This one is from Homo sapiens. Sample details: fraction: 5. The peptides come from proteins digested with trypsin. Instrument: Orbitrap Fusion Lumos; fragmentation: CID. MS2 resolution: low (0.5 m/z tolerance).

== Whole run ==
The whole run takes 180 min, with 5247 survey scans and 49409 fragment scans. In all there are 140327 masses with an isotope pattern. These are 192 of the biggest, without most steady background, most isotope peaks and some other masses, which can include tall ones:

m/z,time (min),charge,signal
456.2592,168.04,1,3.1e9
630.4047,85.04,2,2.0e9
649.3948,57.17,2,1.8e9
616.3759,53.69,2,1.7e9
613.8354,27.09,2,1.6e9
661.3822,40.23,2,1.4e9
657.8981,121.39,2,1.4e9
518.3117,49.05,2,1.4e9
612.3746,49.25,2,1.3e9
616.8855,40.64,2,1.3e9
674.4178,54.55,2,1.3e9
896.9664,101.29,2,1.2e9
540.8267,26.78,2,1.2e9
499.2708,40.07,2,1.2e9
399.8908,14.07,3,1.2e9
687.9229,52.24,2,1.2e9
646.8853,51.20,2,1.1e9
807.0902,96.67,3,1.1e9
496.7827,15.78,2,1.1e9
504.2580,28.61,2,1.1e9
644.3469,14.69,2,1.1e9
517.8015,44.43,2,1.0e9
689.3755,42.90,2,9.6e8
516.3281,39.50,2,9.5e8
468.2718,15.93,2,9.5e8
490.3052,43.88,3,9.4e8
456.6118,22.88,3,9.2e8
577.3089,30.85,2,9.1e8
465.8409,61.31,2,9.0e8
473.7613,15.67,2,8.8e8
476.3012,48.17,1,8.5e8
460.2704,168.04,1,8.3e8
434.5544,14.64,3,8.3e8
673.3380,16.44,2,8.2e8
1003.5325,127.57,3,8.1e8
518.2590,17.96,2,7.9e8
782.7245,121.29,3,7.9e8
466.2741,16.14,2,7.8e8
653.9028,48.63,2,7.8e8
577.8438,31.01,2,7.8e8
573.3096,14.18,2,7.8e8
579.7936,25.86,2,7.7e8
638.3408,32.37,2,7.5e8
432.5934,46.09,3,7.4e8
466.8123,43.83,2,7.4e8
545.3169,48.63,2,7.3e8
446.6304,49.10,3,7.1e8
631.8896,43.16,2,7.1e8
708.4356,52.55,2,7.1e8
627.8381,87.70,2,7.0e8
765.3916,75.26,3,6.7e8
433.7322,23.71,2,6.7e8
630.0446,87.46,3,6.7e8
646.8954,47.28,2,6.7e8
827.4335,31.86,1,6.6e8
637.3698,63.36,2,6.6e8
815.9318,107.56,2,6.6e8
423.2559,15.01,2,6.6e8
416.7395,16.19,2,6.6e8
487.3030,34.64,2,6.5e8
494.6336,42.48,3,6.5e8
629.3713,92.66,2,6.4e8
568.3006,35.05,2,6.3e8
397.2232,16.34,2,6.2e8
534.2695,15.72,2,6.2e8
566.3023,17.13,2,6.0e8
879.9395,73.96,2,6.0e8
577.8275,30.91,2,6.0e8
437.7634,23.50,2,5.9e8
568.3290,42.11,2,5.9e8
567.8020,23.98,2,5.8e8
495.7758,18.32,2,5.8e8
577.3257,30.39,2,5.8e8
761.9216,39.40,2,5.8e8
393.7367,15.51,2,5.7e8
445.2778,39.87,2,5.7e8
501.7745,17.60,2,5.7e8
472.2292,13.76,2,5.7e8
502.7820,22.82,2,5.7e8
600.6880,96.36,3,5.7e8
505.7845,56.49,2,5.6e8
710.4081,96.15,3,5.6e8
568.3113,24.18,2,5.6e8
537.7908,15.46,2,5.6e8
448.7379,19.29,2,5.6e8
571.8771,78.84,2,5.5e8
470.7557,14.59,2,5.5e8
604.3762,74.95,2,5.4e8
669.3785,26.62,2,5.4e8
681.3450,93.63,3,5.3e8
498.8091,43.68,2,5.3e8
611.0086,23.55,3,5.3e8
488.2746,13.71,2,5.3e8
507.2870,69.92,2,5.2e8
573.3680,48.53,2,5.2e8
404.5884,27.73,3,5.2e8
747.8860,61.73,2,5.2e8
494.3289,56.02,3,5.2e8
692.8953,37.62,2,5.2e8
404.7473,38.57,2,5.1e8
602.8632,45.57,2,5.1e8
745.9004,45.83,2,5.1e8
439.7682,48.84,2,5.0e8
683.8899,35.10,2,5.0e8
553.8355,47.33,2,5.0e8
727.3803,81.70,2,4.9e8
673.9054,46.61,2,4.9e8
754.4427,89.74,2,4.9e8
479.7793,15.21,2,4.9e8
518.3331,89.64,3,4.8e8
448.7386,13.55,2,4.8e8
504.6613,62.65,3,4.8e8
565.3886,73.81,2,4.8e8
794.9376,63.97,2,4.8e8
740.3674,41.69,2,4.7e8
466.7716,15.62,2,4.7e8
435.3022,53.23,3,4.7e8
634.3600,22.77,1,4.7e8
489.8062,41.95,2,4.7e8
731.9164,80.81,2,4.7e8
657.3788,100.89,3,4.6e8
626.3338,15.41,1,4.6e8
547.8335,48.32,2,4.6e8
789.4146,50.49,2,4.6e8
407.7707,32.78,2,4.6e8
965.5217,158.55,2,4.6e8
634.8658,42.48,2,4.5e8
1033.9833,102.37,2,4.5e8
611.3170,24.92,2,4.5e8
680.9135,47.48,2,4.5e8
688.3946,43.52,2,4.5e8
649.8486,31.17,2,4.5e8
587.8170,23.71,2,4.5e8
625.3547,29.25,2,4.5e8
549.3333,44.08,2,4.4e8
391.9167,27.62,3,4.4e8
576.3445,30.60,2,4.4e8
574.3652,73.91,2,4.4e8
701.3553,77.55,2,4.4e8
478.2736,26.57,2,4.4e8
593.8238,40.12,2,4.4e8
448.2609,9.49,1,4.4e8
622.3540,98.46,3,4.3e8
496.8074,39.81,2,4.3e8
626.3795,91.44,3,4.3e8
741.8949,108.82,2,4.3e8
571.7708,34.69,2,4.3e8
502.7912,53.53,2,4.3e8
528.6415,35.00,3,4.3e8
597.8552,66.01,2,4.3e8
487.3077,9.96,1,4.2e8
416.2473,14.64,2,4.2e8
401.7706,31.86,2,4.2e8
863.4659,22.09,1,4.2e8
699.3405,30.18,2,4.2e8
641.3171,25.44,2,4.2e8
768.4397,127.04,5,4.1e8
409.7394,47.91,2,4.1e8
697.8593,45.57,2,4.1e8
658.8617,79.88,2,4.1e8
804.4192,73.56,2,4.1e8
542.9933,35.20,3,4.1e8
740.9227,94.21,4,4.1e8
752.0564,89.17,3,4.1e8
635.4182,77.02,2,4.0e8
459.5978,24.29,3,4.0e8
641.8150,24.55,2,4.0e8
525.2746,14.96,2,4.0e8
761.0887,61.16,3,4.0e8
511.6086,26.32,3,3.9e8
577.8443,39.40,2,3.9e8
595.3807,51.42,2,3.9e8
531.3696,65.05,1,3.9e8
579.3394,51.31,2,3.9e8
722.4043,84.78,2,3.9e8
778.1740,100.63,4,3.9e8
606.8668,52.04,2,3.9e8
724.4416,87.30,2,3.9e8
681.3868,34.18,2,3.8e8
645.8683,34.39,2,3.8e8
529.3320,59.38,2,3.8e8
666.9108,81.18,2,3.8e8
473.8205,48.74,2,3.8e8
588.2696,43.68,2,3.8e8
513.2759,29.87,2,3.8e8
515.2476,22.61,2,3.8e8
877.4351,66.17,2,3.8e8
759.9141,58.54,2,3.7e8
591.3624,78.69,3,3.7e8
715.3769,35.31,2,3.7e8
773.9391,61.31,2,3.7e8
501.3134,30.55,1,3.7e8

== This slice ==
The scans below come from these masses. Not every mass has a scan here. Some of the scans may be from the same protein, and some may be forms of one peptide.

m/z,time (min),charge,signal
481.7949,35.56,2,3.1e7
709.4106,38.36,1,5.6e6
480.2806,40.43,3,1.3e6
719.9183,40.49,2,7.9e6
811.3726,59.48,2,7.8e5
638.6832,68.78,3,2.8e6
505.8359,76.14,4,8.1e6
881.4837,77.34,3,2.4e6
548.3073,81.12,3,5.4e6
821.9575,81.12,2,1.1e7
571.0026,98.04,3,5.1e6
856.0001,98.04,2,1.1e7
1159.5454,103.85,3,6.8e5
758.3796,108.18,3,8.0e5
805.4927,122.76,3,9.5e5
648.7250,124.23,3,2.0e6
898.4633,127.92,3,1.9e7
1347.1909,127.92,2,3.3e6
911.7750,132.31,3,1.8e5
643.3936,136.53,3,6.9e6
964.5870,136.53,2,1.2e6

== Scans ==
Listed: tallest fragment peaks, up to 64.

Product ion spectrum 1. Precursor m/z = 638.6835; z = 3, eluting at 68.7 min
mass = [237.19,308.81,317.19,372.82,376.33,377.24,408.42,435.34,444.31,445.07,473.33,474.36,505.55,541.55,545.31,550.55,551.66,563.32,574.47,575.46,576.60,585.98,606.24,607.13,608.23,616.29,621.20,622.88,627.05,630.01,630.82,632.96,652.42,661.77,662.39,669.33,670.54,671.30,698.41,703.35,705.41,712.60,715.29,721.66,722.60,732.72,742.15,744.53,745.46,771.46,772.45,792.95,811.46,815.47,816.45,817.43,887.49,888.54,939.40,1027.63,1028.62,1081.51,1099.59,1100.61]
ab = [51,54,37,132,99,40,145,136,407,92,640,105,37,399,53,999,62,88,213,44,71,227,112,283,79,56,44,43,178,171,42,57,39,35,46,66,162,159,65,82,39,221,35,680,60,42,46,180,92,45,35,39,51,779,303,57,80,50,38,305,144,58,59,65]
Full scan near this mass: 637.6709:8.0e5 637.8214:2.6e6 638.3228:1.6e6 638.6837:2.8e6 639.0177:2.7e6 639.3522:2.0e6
Matches: {"[TMT6plex]-FPAAQAPDPSETPK[TMT6plex]": "near certain, 99%"}
Fragment ions: y1 +K[TMT6plex] 376.33 | y2 +P 473.33 | y2++ 237.19 | y3 +T 574.47 | y4 +E 703.35 | y6 +PS 887.49 | y6++ 444.31 | y8 +PD 1099.59 | y8++ 550.55 | y9++ +A 585.98 | b3 +[TMT6plex]-FPA 545.31 | b4 +A 616.29 | b5 +Q 744.53 | b5++ 372.82 | b6 +A 815.47 | b6++ 408.42 | b8 +PD 1027.63 | b10++ +PS 606.24 | b12++ +ET 721.66 | y8-H2O++ 541.55 | b12-H2O++ or y12-NH3++ 712.60 | y3 13C 575.46 | b5 13C 745.46 | b6 13C 816.45 | y6 13C 888.54 | b8 13C 1028.62

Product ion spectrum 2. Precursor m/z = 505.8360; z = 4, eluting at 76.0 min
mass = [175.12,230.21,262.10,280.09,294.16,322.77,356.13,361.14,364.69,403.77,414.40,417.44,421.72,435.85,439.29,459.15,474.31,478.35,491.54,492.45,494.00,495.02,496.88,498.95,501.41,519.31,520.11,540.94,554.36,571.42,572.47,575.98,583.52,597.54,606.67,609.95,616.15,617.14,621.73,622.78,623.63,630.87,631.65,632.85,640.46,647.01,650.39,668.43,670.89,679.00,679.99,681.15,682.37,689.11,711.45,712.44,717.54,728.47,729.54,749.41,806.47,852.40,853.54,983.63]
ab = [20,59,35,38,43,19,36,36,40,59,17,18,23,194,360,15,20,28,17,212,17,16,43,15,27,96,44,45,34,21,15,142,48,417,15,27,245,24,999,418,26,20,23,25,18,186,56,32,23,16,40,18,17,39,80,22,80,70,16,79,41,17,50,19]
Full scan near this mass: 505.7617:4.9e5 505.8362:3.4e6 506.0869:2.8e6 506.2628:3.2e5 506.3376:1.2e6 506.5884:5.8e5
Matches: {"[TMT6plex]-K[TMT6plex]GPELPLVPVK[TMT6plex]R": "near certain, 99%"}
Fragment ions: y4 728.47 | y7++ +PLV 519.31 | y8++ +L 575.98 | y10++ +PE 689.11 | y11++ +G 717.54 | b4++ 435.85 | b5++ +L 492.45 | b6++ +P 540.94 | b7++ +L 597.54 | b8++ +V 647.01 | b11+++ +PVK[TMT6plex] 616.15 | y4-NH3 711.45 | b4-NH3 853.54 | y4-NH3 13C 712.44 | y4 13C 729.54

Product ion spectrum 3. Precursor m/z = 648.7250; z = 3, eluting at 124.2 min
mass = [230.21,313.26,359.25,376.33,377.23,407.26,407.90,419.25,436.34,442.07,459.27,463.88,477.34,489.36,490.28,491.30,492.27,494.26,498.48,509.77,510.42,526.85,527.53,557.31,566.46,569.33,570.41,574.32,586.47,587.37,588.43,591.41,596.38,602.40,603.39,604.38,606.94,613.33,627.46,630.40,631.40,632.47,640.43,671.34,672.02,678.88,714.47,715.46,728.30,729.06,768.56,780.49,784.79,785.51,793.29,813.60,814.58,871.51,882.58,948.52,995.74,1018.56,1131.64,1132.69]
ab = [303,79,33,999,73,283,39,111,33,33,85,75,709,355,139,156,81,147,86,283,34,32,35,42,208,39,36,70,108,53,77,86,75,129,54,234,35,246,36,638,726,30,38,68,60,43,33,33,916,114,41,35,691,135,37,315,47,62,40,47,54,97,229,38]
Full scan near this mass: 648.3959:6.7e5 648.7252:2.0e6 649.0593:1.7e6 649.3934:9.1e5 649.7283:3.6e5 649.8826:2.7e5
Matches: {"[TMT6plex]-LSDGIGVM[Oxidation]LPQVLK[TMT6plex]": "near certain, 99%"}
Fragment ions: y1 +K[TMT6plex] 376.33 | y2 +L 489.36 | y3 +V 588.43 | y5 +PQ 813.60 | y5++ 407.26 | y6++ +L 463.88 | y10++ 672.02 | b4 602.40 | b7 +IGV 871.51 | b7++ 436.34 | b8 +M[Oxidation] 1018.56 | b8++ 509.77 | b9 +L 1131.64 | b9++ 566.46 | b11++ +PQ 678.88 | b12++ +V 728.30 | b13++ +L 784.79 | b9-H2O++ 557.31 | a4 574.32 | y1 13C 377.23 | y2 13C 490.28 | b4 13C 603.39 | y5 13C 814.58 | b9 13C 1132.69

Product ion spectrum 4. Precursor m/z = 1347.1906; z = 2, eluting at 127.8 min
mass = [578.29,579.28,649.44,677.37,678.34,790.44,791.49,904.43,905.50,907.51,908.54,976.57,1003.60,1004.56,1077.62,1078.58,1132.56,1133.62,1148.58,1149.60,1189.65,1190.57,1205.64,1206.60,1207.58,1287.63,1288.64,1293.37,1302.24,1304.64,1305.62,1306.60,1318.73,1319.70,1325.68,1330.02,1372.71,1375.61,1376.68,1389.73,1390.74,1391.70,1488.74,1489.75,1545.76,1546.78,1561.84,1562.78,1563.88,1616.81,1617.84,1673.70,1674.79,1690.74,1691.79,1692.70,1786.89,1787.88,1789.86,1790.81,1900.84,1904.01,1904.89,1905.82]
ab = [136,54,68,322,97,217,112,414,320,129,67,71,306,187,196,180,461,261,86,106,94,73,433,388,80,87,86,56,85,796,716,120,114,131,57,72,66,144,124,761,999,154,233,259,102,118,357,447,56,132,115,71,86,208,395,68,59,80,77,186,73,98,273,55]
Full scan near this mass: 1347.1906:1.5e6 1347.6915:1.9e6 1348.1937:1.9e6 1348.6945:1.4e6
Matches: {"[TMT6plex]-SC[Carbamidomethyl]TVLNVEGDALGAGLLQNYVDR": "near certain, 99%"}
Fragment ions: y7 907.51 | y9 +GL 1077.62 | y10 +A 1148.58 | y11 +G 1205.64 | y12 +L 1318.73 | y13 +A 1389.73 | y15 +GD 1561.84 | y16 +E 1690.74 | y17 +V 1789.86 | y18 +N 1904.01 | b3 +[TMT6plex]-SC[Carbamidomethyl]T 578.29 | b4 +V 677.37 | b5 +L 790.44 | b6 +N 904.43 | b7 +V 1003.60 | b8 +E 1132.56 | b9 +G 1189.65 | b10 +D 1304.64 | b11 +A 1375.61 | b12 +L 1488.74 | b13 +G 1545.76 | b14 +A 1616.81 | b16 +GL 1786.89 | y13-NH3 1372.71 | b10-NH3 1287.63 | b3 13C 579.28 | b4 13C 678.34 | b5 13C 791.49 | y7 13C 908.54 | b7 13C 1004.56 | b8 13C 1133.62 | b9 13C 1190.57 | y11 13C 1206.60 | b10-NH3 13C 1288.64 | b10 13C 1305.62 | b11 13C 1376.68 | b12 13C 1489.75 | b13 13C 1546.78 | b14 13C 1617.84 | b16 13C 1787.88

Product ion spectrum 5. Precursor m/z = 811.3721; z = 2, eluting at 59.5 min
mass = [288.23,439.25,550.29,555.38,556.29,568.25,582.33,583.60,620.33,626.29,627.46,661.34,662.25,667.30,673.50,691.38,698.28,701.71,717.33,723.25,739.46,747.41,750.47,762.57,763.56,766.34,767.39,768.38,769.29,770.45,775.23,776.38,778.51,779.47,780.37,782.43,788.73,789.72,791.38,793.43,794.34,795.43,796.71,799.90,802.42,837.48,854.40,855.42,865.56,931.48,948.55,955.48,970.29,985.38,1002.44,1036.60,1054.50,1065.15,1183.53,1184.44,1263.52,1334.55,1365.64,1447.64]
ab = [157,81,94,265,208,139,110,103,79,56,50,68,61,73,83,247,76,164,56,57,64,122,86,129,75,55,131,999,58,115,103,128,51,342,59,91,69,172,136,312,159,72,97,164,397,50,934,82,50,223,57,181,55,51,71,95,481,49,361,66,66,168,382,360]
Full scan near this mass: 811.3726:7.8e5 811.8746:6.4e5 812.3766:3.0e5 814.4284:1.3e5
Matches: {"[TMT6plex]-ENM[Oxidation]AYTVEC[Trioxidation]LR": "very likely, 90%"}
Fragment ions: y2 +LR 288.23 | y3 +C[Trioxidation] 439.25 | y4 +E 568.25 | y5 +V 667.30 | y6 +T 768.38 | y7 +Y 931.48 | y8 +A 1002.44 | y10 +NM[Oxidation] 1263.52 | b3 +[TMT6plex]-ENM[Oxidation] 620.33 | b4 +A 691.38 | b5 +Y 854.40 | b6 +T 955.48 | b7 +V 1054.50 | b8 +E 1183.53 | b9 +C[Trioxidation] 1334.55 | b10 +L 1447.64 | y4-H2O 550.29 | y8-NH3 985.38 | b5-NH3 837.48 | b7-H2O 1036.60 | prec-H2O++ 802.42 | y6 13C 769.29 | b5 13C 855.42 | b8 13C 1184.44

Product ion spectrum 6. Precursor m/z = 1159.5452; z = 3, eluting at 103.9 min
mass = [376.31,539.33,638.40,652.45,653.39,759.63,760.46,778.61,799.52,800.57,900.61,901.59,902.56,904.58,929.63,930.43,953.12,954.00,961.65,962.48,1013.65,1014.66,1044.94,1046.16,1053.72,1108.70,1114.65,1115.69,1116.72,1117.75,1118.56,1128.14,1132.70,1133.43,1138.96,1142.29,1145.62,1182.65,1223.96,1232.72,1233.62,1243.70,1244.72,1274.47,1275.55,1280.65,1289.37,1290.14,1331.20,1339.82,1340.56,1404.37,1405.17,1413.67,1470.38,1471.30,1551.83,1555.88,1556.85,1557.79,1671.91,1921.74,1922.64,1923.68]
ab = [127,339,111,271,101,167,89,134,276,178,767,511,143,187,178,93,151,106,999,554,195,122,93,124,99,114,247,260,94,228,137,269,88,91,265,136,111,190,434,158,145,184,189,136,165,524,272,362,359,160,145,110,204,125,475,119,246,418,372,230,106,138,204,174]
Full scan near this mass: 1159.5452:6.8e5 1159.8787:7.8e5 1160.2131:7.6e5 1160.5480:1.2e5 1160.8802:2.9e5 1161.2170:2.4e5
Matches: {"[TMT6plex]-LGHM[Oxidation]AC[Carbamidomethyl]MVENEC[Carbamidomethyl]EDPSQETITFLYK[TMT6plex]": "likely, 70%", "[TMT6plex]-LGHMAC[Carbamidomethyl]M[Oxidation]VENEC[Carbamidomethyl]EDPSQETITFLYK[TMT6plex]": "long shot, 30%"}
Fragment ions (top candidate): y1 +K[TMT6plex] 376.31 | y2 +Y 539.33 | y3 +L 652.45 | y4 +F 799.52 | y6 +IT 1013.65 | y7 +T 1114.65 | y8 +E 1243.70 | y11 +PSQ 1555.88 | y11++ 778.61 | b8 1145.62 | b9 +E 1274.47 | b11++ +NE 759.63 | b14 +C[Carbamidomethyl]ED 1921.74 | b14++ 961.65 | b16++ +PS 1053.72 | b17++ +Q 1117.75 | b19++ +ET 1232.72 | b20++ +I 1289.37 | b21++ +T 1339.82 | b17-H2O++ 1108.70 | b22-H2O++ 1404.37 | y5 or y13++ 900.61 | y3 13C 653.39 | y4 13C 800.57 | y6 13C 1014.66 | y11 13C 1556.85

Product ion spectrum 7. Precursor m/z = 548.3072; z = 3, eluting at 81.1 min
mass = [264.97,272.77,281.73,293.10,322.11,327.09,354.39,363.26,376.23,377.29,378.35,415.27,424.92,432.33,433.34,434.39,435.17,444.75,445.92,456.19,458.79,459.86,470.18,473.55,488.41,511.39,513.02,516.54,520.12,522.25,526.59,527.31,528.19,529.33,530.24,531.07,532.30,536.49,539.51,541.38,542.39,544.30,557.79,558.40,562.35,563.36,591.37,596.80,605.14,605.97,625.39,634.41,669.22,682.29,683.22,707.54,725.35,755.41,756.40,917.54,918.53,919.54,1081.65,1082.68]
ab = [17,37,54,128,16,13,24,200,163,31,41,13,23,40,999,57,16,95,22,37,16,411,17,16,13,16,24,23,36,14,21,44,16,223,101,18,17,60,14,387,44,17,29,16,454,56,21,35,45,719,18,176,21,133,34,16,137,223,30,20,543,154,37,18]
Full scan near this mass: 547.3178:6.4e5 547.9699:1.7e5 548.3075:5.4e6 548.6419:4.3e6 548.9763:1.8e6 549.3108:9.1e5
Matches: {"[TMT6plex]-VSIPEYYEGK[TMT6plex]": "near certain, 99%"}
Fragment ions: y1 +K[TMT6plex] 376.23 | y2 +G 433.34 | y3 +E 562.35 | y3++ 281.73 | y4 +Y 725.35 | y4++ 363.26 | y5++ +Y 444.75 | y7++ +PE 557.79 | b3 +[TMT6plex]-VSI 529.33 | b5 +PE 755.41 | b5++ 378.35 | b6 +Y 918.53 | b6++ 459.86 | b7 +Y 1081.65 | b7++ 541.38 | b8++ +E 605.97 | b9++ +G 634.41 | b8-H2O++ 596.80 | y1 13C 377.29 | y2 13C 434.39 | b3 13C 530.24 | y3 13C 563.36 | b5 13C 756.40 | b6 13C 919.54 | b7 13C 1082.68

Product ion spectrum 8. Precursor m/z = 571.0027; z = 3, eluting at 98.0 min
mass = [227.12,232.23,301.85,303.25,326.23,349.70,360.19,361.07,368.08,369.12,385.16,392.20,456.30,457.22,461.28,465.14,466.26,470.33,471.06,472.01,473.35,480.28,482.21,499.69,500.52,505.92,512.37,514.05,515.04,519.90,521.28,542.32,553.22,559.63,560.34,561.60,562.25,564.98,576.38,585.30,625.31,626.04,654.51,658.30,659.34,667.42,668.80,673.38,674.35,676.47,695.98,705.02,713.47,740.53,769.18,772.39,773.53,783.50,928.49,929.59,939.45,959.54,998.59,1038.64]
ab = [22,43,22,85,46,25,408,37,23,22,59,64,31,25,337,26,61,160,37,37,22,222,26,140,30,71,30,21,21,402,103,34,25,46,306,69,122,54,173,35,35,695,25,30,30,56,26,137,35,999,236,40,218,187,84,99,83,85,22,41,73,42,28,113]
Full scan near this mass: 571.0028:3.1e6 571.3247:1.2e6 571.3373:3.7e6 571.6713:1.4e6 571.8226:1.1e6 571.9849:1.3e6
Matches: {"[TMT6plex]-LLEQPEVLVTGAGR": "near certain, 99%"}
Fragment ions: y2 +GR 232.23 | y3 +A 303.25 | y4 +G 360.19 | y5 +T 461.28 | y6 +V 560.34 | y7 +L 673.38 | y8 +V 772.39 | y10 +PE 998.59 | y10++ 499.69 | b2 +[TMT6plex]-LL 456.30 | b3 +E 585.30 | b4 +Q 713.47 | b6++ +PE 470.33 | b7 +V 1038.64 | b7++ 519.90 | b8++ +L 576.38 | b9++ +V 626.04 | b10++ +T 676.47 | b11++ +G 705.02 | b12++ +A 740.53 | b13++ +G 769.18 | y6-H2O 542.32 | b11-H2O++ 695.98 | y4 13C 361.07 | y7 13C 674.35

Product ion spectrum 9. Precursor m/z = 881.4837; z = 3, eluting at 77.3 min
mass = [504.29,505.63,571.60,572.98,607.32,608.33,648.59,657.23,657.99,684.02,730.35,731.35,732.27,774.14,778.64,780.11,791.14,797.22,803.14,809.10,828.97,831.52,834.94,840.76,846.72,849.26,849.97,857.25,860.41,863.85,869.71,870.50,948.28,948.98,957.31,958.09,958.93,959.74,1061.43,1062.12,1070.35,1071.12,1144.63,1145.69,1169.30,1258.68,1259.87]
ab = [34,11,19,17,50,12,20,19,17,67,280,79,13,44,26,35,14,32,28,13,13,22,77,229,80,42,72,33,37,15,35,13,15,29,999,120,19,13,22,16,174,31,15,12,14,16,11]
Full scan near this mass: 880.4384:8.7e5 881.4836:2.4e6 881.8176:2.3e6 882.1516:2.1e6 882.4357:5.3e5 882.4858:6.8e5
Matches: {"[TMT6plex]-ASAPLSQSGLATANGK[TMT6plex]PEPTSIS": "toss-up, 60%"}
Fragment ions: y5 504.29 | y7 +PE 730.35 | b15++ 778.64 | b16++ +K[TMT6plex] 957.31 | b18++ +PE 1070.35 | b12-H2O++ 648.59 | b13-H2O++ 684.02 | y7 13C 731.35

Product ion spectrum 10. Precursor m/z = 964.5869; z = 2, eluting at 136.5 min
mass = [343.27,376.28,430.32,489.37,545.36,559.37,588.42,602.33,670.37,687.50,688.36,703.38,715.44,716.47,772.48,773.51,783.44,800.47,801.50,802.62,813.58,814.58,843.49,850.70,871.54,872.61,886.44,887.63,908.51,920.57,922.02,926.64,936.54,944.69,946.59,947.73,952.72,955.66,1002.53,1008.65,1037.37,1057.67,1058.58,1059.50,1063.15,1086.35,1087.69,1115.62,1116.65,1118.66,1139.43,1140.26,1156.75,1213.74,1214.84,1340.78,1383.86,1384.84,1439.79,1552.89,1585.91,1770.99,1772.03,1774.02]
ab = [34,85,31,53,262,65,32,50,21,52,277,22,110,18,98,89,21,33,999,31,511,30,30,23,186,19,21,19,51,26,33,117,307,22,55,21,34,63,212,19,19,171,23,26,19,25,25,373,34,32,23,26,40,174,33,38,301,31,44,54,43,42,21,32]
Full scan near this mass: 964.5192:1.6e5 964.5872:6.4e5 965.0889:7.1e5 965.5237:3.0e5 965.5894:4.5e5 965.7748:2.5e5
Compared with scan 3, this peptide measures about 15.99 Da lighter. Recurring here: that scan's b4, b7, y1, y2, y3 and y5. Moved by the same mass: scan 3's b8 to 1002.53, b9 to 1115.62.
Matches: {"[TMT6plex]-LSDGIGVMLPQVLK[TMT6plex]": "near certain, 99%"}
Fragment ions: y1 +K[TMT6plex] 376.28 | y2 +L 489.37 | y3 +V 588.42 | y4 +Q 716.47 | y5 +P 813.58 | y6 +L 926.64 | y7 +M 1057.67 | y8 +V 1156.75 | y9 +G 1213.74 | y11 +GI 1383.86 | y13 +SD 1585.91 | b1 +[TMT6plex]-L 343.27 | b2 +S 430.32 | b3 +D 545.36 | b4 +G 602.33 | b5 +I 715.44 | b6 +G 772.48 | b7 +V 871.54 | b8 +M 1002.53 | b9 +L 1115.62 | b11 +PQ 1340.78 | b12 +V 1439.79 | b13 +L 1552.89 | a5 687.50 | a7 843.49 | a9 1087.69 | prec-H2O++ 955.66 | y5 13C 814.58 | b7 13C 872.61 | y7 13C 1058.58 | b9 13C 1116.65 | y9 13C 1214.84 | y11 13C 1384.84

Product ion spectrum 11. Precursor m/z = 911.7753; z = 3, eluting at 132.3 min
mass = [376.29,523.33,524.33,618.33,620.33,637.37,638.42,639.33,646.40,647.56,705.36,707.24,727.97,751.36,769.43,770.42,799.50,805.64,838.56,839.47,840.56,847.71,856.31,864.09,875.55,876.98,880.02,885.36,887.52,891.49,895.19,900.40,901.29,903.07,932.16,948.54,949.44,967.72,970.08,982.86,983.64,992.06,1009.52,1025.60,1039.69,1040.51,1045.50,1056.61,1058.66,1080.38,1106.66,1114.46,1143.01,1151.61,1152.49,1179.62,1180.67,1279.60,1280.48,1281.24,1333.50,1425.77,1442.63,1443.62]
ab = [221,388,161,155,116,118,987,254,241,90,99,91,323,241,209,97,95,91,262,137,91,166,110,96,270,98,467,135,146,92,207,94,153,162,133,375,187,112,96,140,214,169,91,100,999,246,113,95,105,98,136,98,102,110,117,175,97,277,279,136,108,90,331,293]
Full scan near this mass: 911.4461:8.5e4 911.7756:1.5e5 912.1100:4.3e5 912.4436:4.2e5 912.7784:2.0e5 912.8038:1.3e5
Matches: {"C[Carbamidomethyl]SAIWSEDGC[Carbamidomethyl]IYPATIASIDFK[TMT6plex]": "near certain, 99%"}
Fragment ions: y1 +K[TMT6plex] 376.29 | y2 +F 523.33 | y3 +D 638.42 | y4 +I 751.36 | y5 +S 838.56 | y10++ 646.40 | y11++ +Y 727.97 | y17++ 1058.66 | y18++ +W 1151.61 | b5 618.33 | b6 +S 705.36 | b11 1279.60 | b12 +Y 1442.63 | b17++ 948.54 | b18++ +S 992.06 | b21++ +IDF 1179.62 | b19-H2O++ 1039.69 | y2 13C 524.33 | y3 13C 639.33 | y5 13C 839.47 | b11 13C 1280.48 | b12 13C 1443.62

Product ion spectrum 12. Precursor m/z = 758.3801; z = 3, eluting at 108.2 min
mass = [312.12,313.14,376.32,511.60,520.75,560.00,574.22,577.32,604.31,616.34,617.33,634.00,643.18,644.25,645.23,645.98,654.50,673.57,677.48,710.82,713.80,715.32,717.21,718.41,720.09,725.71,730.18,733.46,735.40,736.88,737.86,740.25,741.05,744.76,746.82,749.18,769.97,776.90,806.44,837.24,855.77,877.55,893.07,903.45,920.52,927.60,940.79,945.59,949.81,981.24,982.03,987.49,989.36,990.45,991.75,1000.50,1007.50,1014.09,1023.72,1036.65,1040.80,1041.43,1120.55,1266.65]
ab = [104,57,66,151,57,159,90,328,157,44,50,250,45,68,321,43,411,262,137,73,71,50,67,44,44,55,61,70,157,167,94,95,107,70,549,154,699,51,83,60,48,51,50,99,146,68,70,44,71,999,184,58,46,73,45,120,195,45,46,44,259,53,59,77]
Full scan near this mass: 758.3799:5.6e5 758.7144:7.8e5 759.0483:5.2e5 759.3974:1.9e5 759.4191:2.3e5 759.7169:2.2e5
Matches: {"[TMT6plex]-SLSSEGSYLLSNAMDNTVR": "very likely, 90%"}
Fragment ions: y5 604.31 | y6 +M 735.40 | y7 +A 806.44 | y8 +N 920.52 | y9 +S 1007.50 | y10 +L 1120.55 | y11++ +L 617.33 | b5 733.46 | b7 +GS 877.55 | b9++ +YL 577.32 | b10 +L 1266.65 | b10++ 634.00 | b11++ +S 677.48 | b13++ +NA 769.97 | b15++ +MD 893.07 | b17++ +NT 1000.50 | y8-NH3 903.45 | y9-NH3 990.45

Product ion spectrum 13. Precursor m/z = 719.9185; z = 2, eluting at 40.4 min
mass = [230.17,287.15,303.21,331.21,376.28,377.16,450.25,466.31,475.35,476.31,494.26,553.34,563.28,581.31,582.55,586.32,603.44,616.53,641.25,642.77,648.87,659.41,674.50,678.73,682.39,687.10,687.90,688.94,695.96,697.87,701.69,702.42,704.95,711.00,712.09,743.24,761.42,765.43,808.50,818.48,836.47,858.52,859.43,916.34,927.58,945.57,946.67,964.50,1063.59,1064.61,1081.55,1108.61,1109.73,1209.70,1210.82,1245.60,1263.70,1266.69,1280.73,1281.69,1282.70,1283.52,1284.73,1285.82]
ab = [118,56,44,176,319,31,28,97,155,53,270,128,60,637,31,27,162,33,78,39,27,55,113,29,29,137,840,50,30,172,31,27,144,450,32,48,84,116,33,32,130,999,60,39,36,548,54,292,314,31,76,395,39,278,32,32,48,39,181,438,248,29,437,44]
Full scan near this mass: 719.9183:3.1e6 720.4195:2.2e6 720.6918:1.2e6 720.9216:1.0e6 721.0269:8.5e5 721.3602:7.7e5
Matches: {"[TMT6plex]-TYSPSAQVK[TMT6plex]": "near certain, 99%"}
Fragment ions: y1 +K[TMT6plex] 376.28 | y2 +V 475.35 | y3 +Q 603.44 | y4 +A 674.50 | y5 +S 761.42 | y6 +P 858.52 | y7 +S 945.57 | y8 +Y 1108.61 | b1 +[TMT6plex]-T 331.21 | b2 +Y 494.26 | b3 +S 581.31 | b5 +PS 765.43 | b6 +A 836.47 | b7 +Q 964.50 | b8 +V 1063.59 | y3-NH3 586.32 | y7-H2O 927.58 | b3-H2O 563.28 | b6-H2O 818.48 | a1 303.21 | a2 466.31 | a3 553.34 | a6 808.50 | prec-H2O++ 711.00 | y1 13C 377.16 | y6 13C 859.43 | y7 13C 946.67 | b8 13C 1064.61 | y8 13C 1109.73

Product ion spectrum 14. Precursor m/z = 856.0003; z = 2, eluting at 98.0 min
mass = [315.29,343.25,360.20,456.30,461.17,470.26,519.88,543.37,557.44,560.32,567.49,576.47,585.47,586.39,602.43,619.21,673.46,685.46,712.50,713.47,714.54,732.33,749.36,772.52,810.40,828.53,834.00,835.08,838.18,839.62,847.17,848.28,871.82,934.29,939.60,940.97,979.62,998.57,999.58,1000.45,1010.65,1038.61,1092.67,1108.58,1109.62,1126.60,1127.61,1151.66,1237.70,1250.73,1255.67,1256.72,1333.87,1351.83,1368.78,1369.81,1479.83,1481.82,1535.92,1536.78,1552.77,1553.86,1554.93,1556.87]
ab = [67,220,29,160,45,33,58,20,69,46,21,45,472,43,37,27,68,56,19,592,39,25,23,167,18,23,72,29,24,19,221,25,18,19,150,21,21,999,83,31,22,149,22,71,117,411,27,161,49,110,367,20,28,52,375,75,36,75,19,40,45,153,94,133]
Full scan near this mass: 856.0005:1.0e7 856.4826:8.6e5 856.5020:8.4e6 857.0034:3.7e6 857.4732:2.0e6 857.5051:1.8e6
Same neutral mass as scan 8, at another charge and at about the same time. The peaks in common include that scan's b4, b7, y4, y5, y6, y7, y8 and y10.
Matches: {"[TMT6plex]-LLEQPEVLVTGAGR": "near certain, 99%"}
Fragment ions: y4 360.20 | y5 +T 461.17 | y6 +V 560.32 | y7 +L 673.46 | y8 +V 772.52 | y10 +PE 998.57 | y11 +Q 1126.60 | y12 +E 1255.67 | y13 +L 1368.78 | b1 +[TMT6plex]-L 343.25 | b2 +L 456.30 | b3 +E 585.47 | b4 +Q 713.47 | b5 +P 810.40 | b6 +E 939.60 | b7 +V 1038.61 | b8 +L 1151.66 | b9 +V 1250.73 | b10 +T 1351.83 | b12 +GA 1479.83 | b13 +G 1536.78 | y6-NH3 543.37 | y11-H2O 1108.58 | y11-NH3 1109.62 | y12-H2O 1237.70 | b3-H2O 567.49 | b10-H2O 1333.87 | a1 315.29 | a3 557.44 | a4 685.46 | a7 1010.65 | prec-H2O++ 847.17 | b3 13C 586.39 | b4 13C 714.54 | y10 13C 999.58 | y11 13C 1127.61 | y12 13C 1256.72 | y13 13C 1369.81

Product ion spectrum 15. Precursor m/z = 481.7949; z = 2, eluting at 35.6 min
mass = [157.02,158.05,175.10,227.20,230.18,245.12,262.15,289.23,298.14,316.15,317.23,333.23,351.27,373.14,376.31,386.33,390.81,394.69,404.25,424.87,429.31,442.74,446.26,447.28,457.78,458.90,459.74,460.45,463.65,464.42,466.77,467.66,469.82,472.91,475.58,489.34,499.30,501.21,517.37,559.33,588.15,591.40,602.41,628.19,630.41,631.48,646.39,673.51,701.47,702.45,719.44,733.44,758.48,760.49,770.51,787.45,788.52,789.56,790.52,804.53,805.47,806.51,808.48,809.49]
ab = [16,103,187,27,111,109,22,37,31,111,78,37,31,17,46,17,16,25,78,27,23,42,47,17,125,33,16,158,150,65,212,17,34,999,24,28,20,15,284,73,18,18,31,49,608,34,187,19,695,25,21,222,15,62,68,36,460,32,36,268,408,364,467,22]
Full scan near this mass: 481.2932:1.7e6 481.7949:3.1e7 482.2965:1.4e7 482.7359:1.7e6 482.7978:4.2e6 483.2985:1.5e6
Matches: {"[TMT6plex]-SSLLASR": "near certain, 99%"}
Fragment ions: y1 +R 175.10 | y2 +S 262.15 | y3 +A 333.23 | y4 +L 446.26 | y5 +L 559.33 | y6 +S 646.39 | b1 +[TMT6plex]-S 317.23 | b2 +S 404.25 | b3 +L 517.37 | b4 +L 630.41 | b5 +A 701.47 | b6 +S 788.52 | y1-NH3 158.05 | y2-NH3 245.12 | y3-NH3 316.15 | y4-NH3 429.31 | b3-H2O 499.30 | b6-H2O 770.51 | a1 289.23 | a2 376.31 | a3 489.34 | a4 602.41 | a6 760.49 | prec-H2O++ 472.91 | y4 13C 447.28 | b4 13C 631.48 | b5 13C 702.45 | b6 13C 789.56

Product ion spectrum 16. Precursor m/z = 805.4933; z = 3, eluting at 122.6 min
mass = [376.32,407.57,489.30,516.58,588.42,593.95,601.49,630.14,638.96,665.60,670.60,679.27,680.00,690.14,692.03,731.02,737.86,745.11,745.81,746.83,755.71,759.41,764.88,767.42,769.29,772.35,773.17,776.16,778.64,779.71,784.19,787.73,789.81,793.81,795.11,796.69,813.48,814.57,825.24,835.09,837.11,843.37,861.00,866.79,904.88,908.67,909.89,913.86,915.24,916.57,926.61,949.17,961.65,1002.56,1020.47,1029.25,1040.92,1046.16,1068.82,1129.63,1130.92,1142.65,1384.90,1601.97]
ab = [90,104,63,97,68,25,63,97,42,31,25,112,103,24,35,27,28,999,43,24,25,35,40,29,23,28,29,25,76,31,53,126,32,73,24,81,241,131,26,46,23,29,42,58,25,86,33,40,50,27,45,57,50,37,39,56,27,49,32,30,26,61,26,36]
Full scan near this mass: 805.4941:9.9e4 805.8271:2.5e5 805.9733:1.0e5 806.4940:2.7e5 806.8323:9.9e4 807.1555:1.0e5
Against scan 10, the neutral mass is about 486.30 Da heavier. Recurring here: that scan's y1, y2, y3, y5 and y6. Moved by the same mass: scan 10's b2 to 916.57 (b4 here), b9 to 1601.97 (b11 here).
Matches: {"[TMT6plex]-EK[TMT6plex]LSDGIGVMLPQVLK[TMT6plex]": "near certain, 99%"}
Fragment ions: y1 +K[TMT6plex] 376.32 | y2 +L 489.30 | y3 +V 588.42 | y5 +PQ 813.48 | y5++ 407.57 | y6 +L 926.61 | b4 916.57 | b5++ +D 516.58 | b7++ +GI 601.49 | b8++ +G 630.14 | b9++ +V 679.27 | b10++ +M 745.11 | b11 +L 1601.97 | y6-H2O 908.67 | y5 13C 814.57

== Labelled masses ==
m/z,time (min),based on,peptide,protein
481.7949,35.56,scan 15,[TMT6plex]-SSLLASR,ABLIM1
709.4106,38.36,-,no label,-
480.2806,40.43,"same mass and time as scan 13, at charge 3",[TMT6plex]-TYSPSAQVK[TMT6plex],RIN1
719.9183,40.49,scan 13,[TMT6plex]-TYSPSAQVK[TMT6plex],RIN1
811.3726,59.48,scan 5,[TMT6plex]-ENM[Oxidation]AYTVEC[Trioxidation]LR,UQCRC2
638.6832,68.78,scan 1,[TMT6plex]-FPAAQAPDPSETPK[TMT6plex],ABLIM1
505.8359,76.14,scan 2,[TMT6plex]-K[TMT6plex]GPELPLVPVK[TMT6plex]R,SNRNP40
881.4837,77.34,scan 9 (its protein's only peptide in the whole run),[TMT6plex]-ASAPLSQSGLATANGK[TMT6plex]PEPTSIS (uncertain),"KANSL2, if the peptide is right (rests on one peptide)"
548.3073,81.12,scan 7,[TMT6plex]-VSIPEYYEGK[TMT6plex],FAR1
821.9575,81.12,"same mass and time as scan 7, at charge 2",[TMT6plex]-VSIPEYYEGK[TMT6plex],FAR1
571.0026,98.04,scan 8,[TMT6plex]-LLEQPEVLVTGAGR,RAB3GAP1
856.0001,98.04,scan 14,[TMT6plex]-LLEQPEVLVTGAGR,RAB3GAP1
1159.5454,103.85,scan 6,[TMT6plex]-LGHM[Oxidation]AC[Carbamidomethyl]MVENEC[Carbamidomethyl]EDPSQETITFLYK[TMT6plex] (site uncertain),MSH6
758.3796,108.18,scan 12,[TMT6plex]-SLSSEGSYLLSNAMDNTVR,SNRNP40
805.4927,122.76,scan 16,[TMT6plex]-EK[TMT6plex]LSDGIGVMLPQVLK[TMT6plex],MSH6
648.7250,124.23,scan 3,[TMT6plex]-LSDGIGVM[Oxidation]LPQVLK[TMT6plex],MSH6
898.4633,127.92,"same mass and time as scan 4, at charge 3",[TMT6plex]-SC[Carbamidomethyl]TVLNVEGDALGAGLLQNYVDR,SLC1A5
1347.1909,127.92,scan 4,[TMT6plex]-SC[Carbamidomethyl]TVLNVEGDALGAGLLQNYVDR,SLC1A5
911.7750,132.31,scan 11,C[Carbamidomethyl]SAIWSEDGC[Carbamidomethyl]IYPATIASIDFK[TMT6plex],SMN1
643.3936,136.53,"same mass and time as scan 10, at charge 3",[TMT6plex]-LSDGIGVMLPQVLK[TMT6plex],MSH6
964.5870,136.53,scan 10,[TMT6plex]-LSDGIGVMLPQVLK[TMT6plex],MSH6

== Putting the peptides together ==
- Scans 1 and 15: 2 peptides of Actin-binding LIM protein 1 (ABLIM1, O14639). These scans cover residues 550-563 and 631-637 of its 778 residues.
- Scans 2 and 12: 2 peptides of U5 small nuclear ribonucleoprotein 40 kDa protein (SNRNP40, Q96DI7). These scans cover residues 8-19 and 242-260 of its 357 residues.
- Scans 3, 6, 10 and 16: 3 peptides of DNA mismatch repair protein Msh6 (MSH6, P52701). These scans cover residues 645-660 and 1264-1288 of its 1360 residues.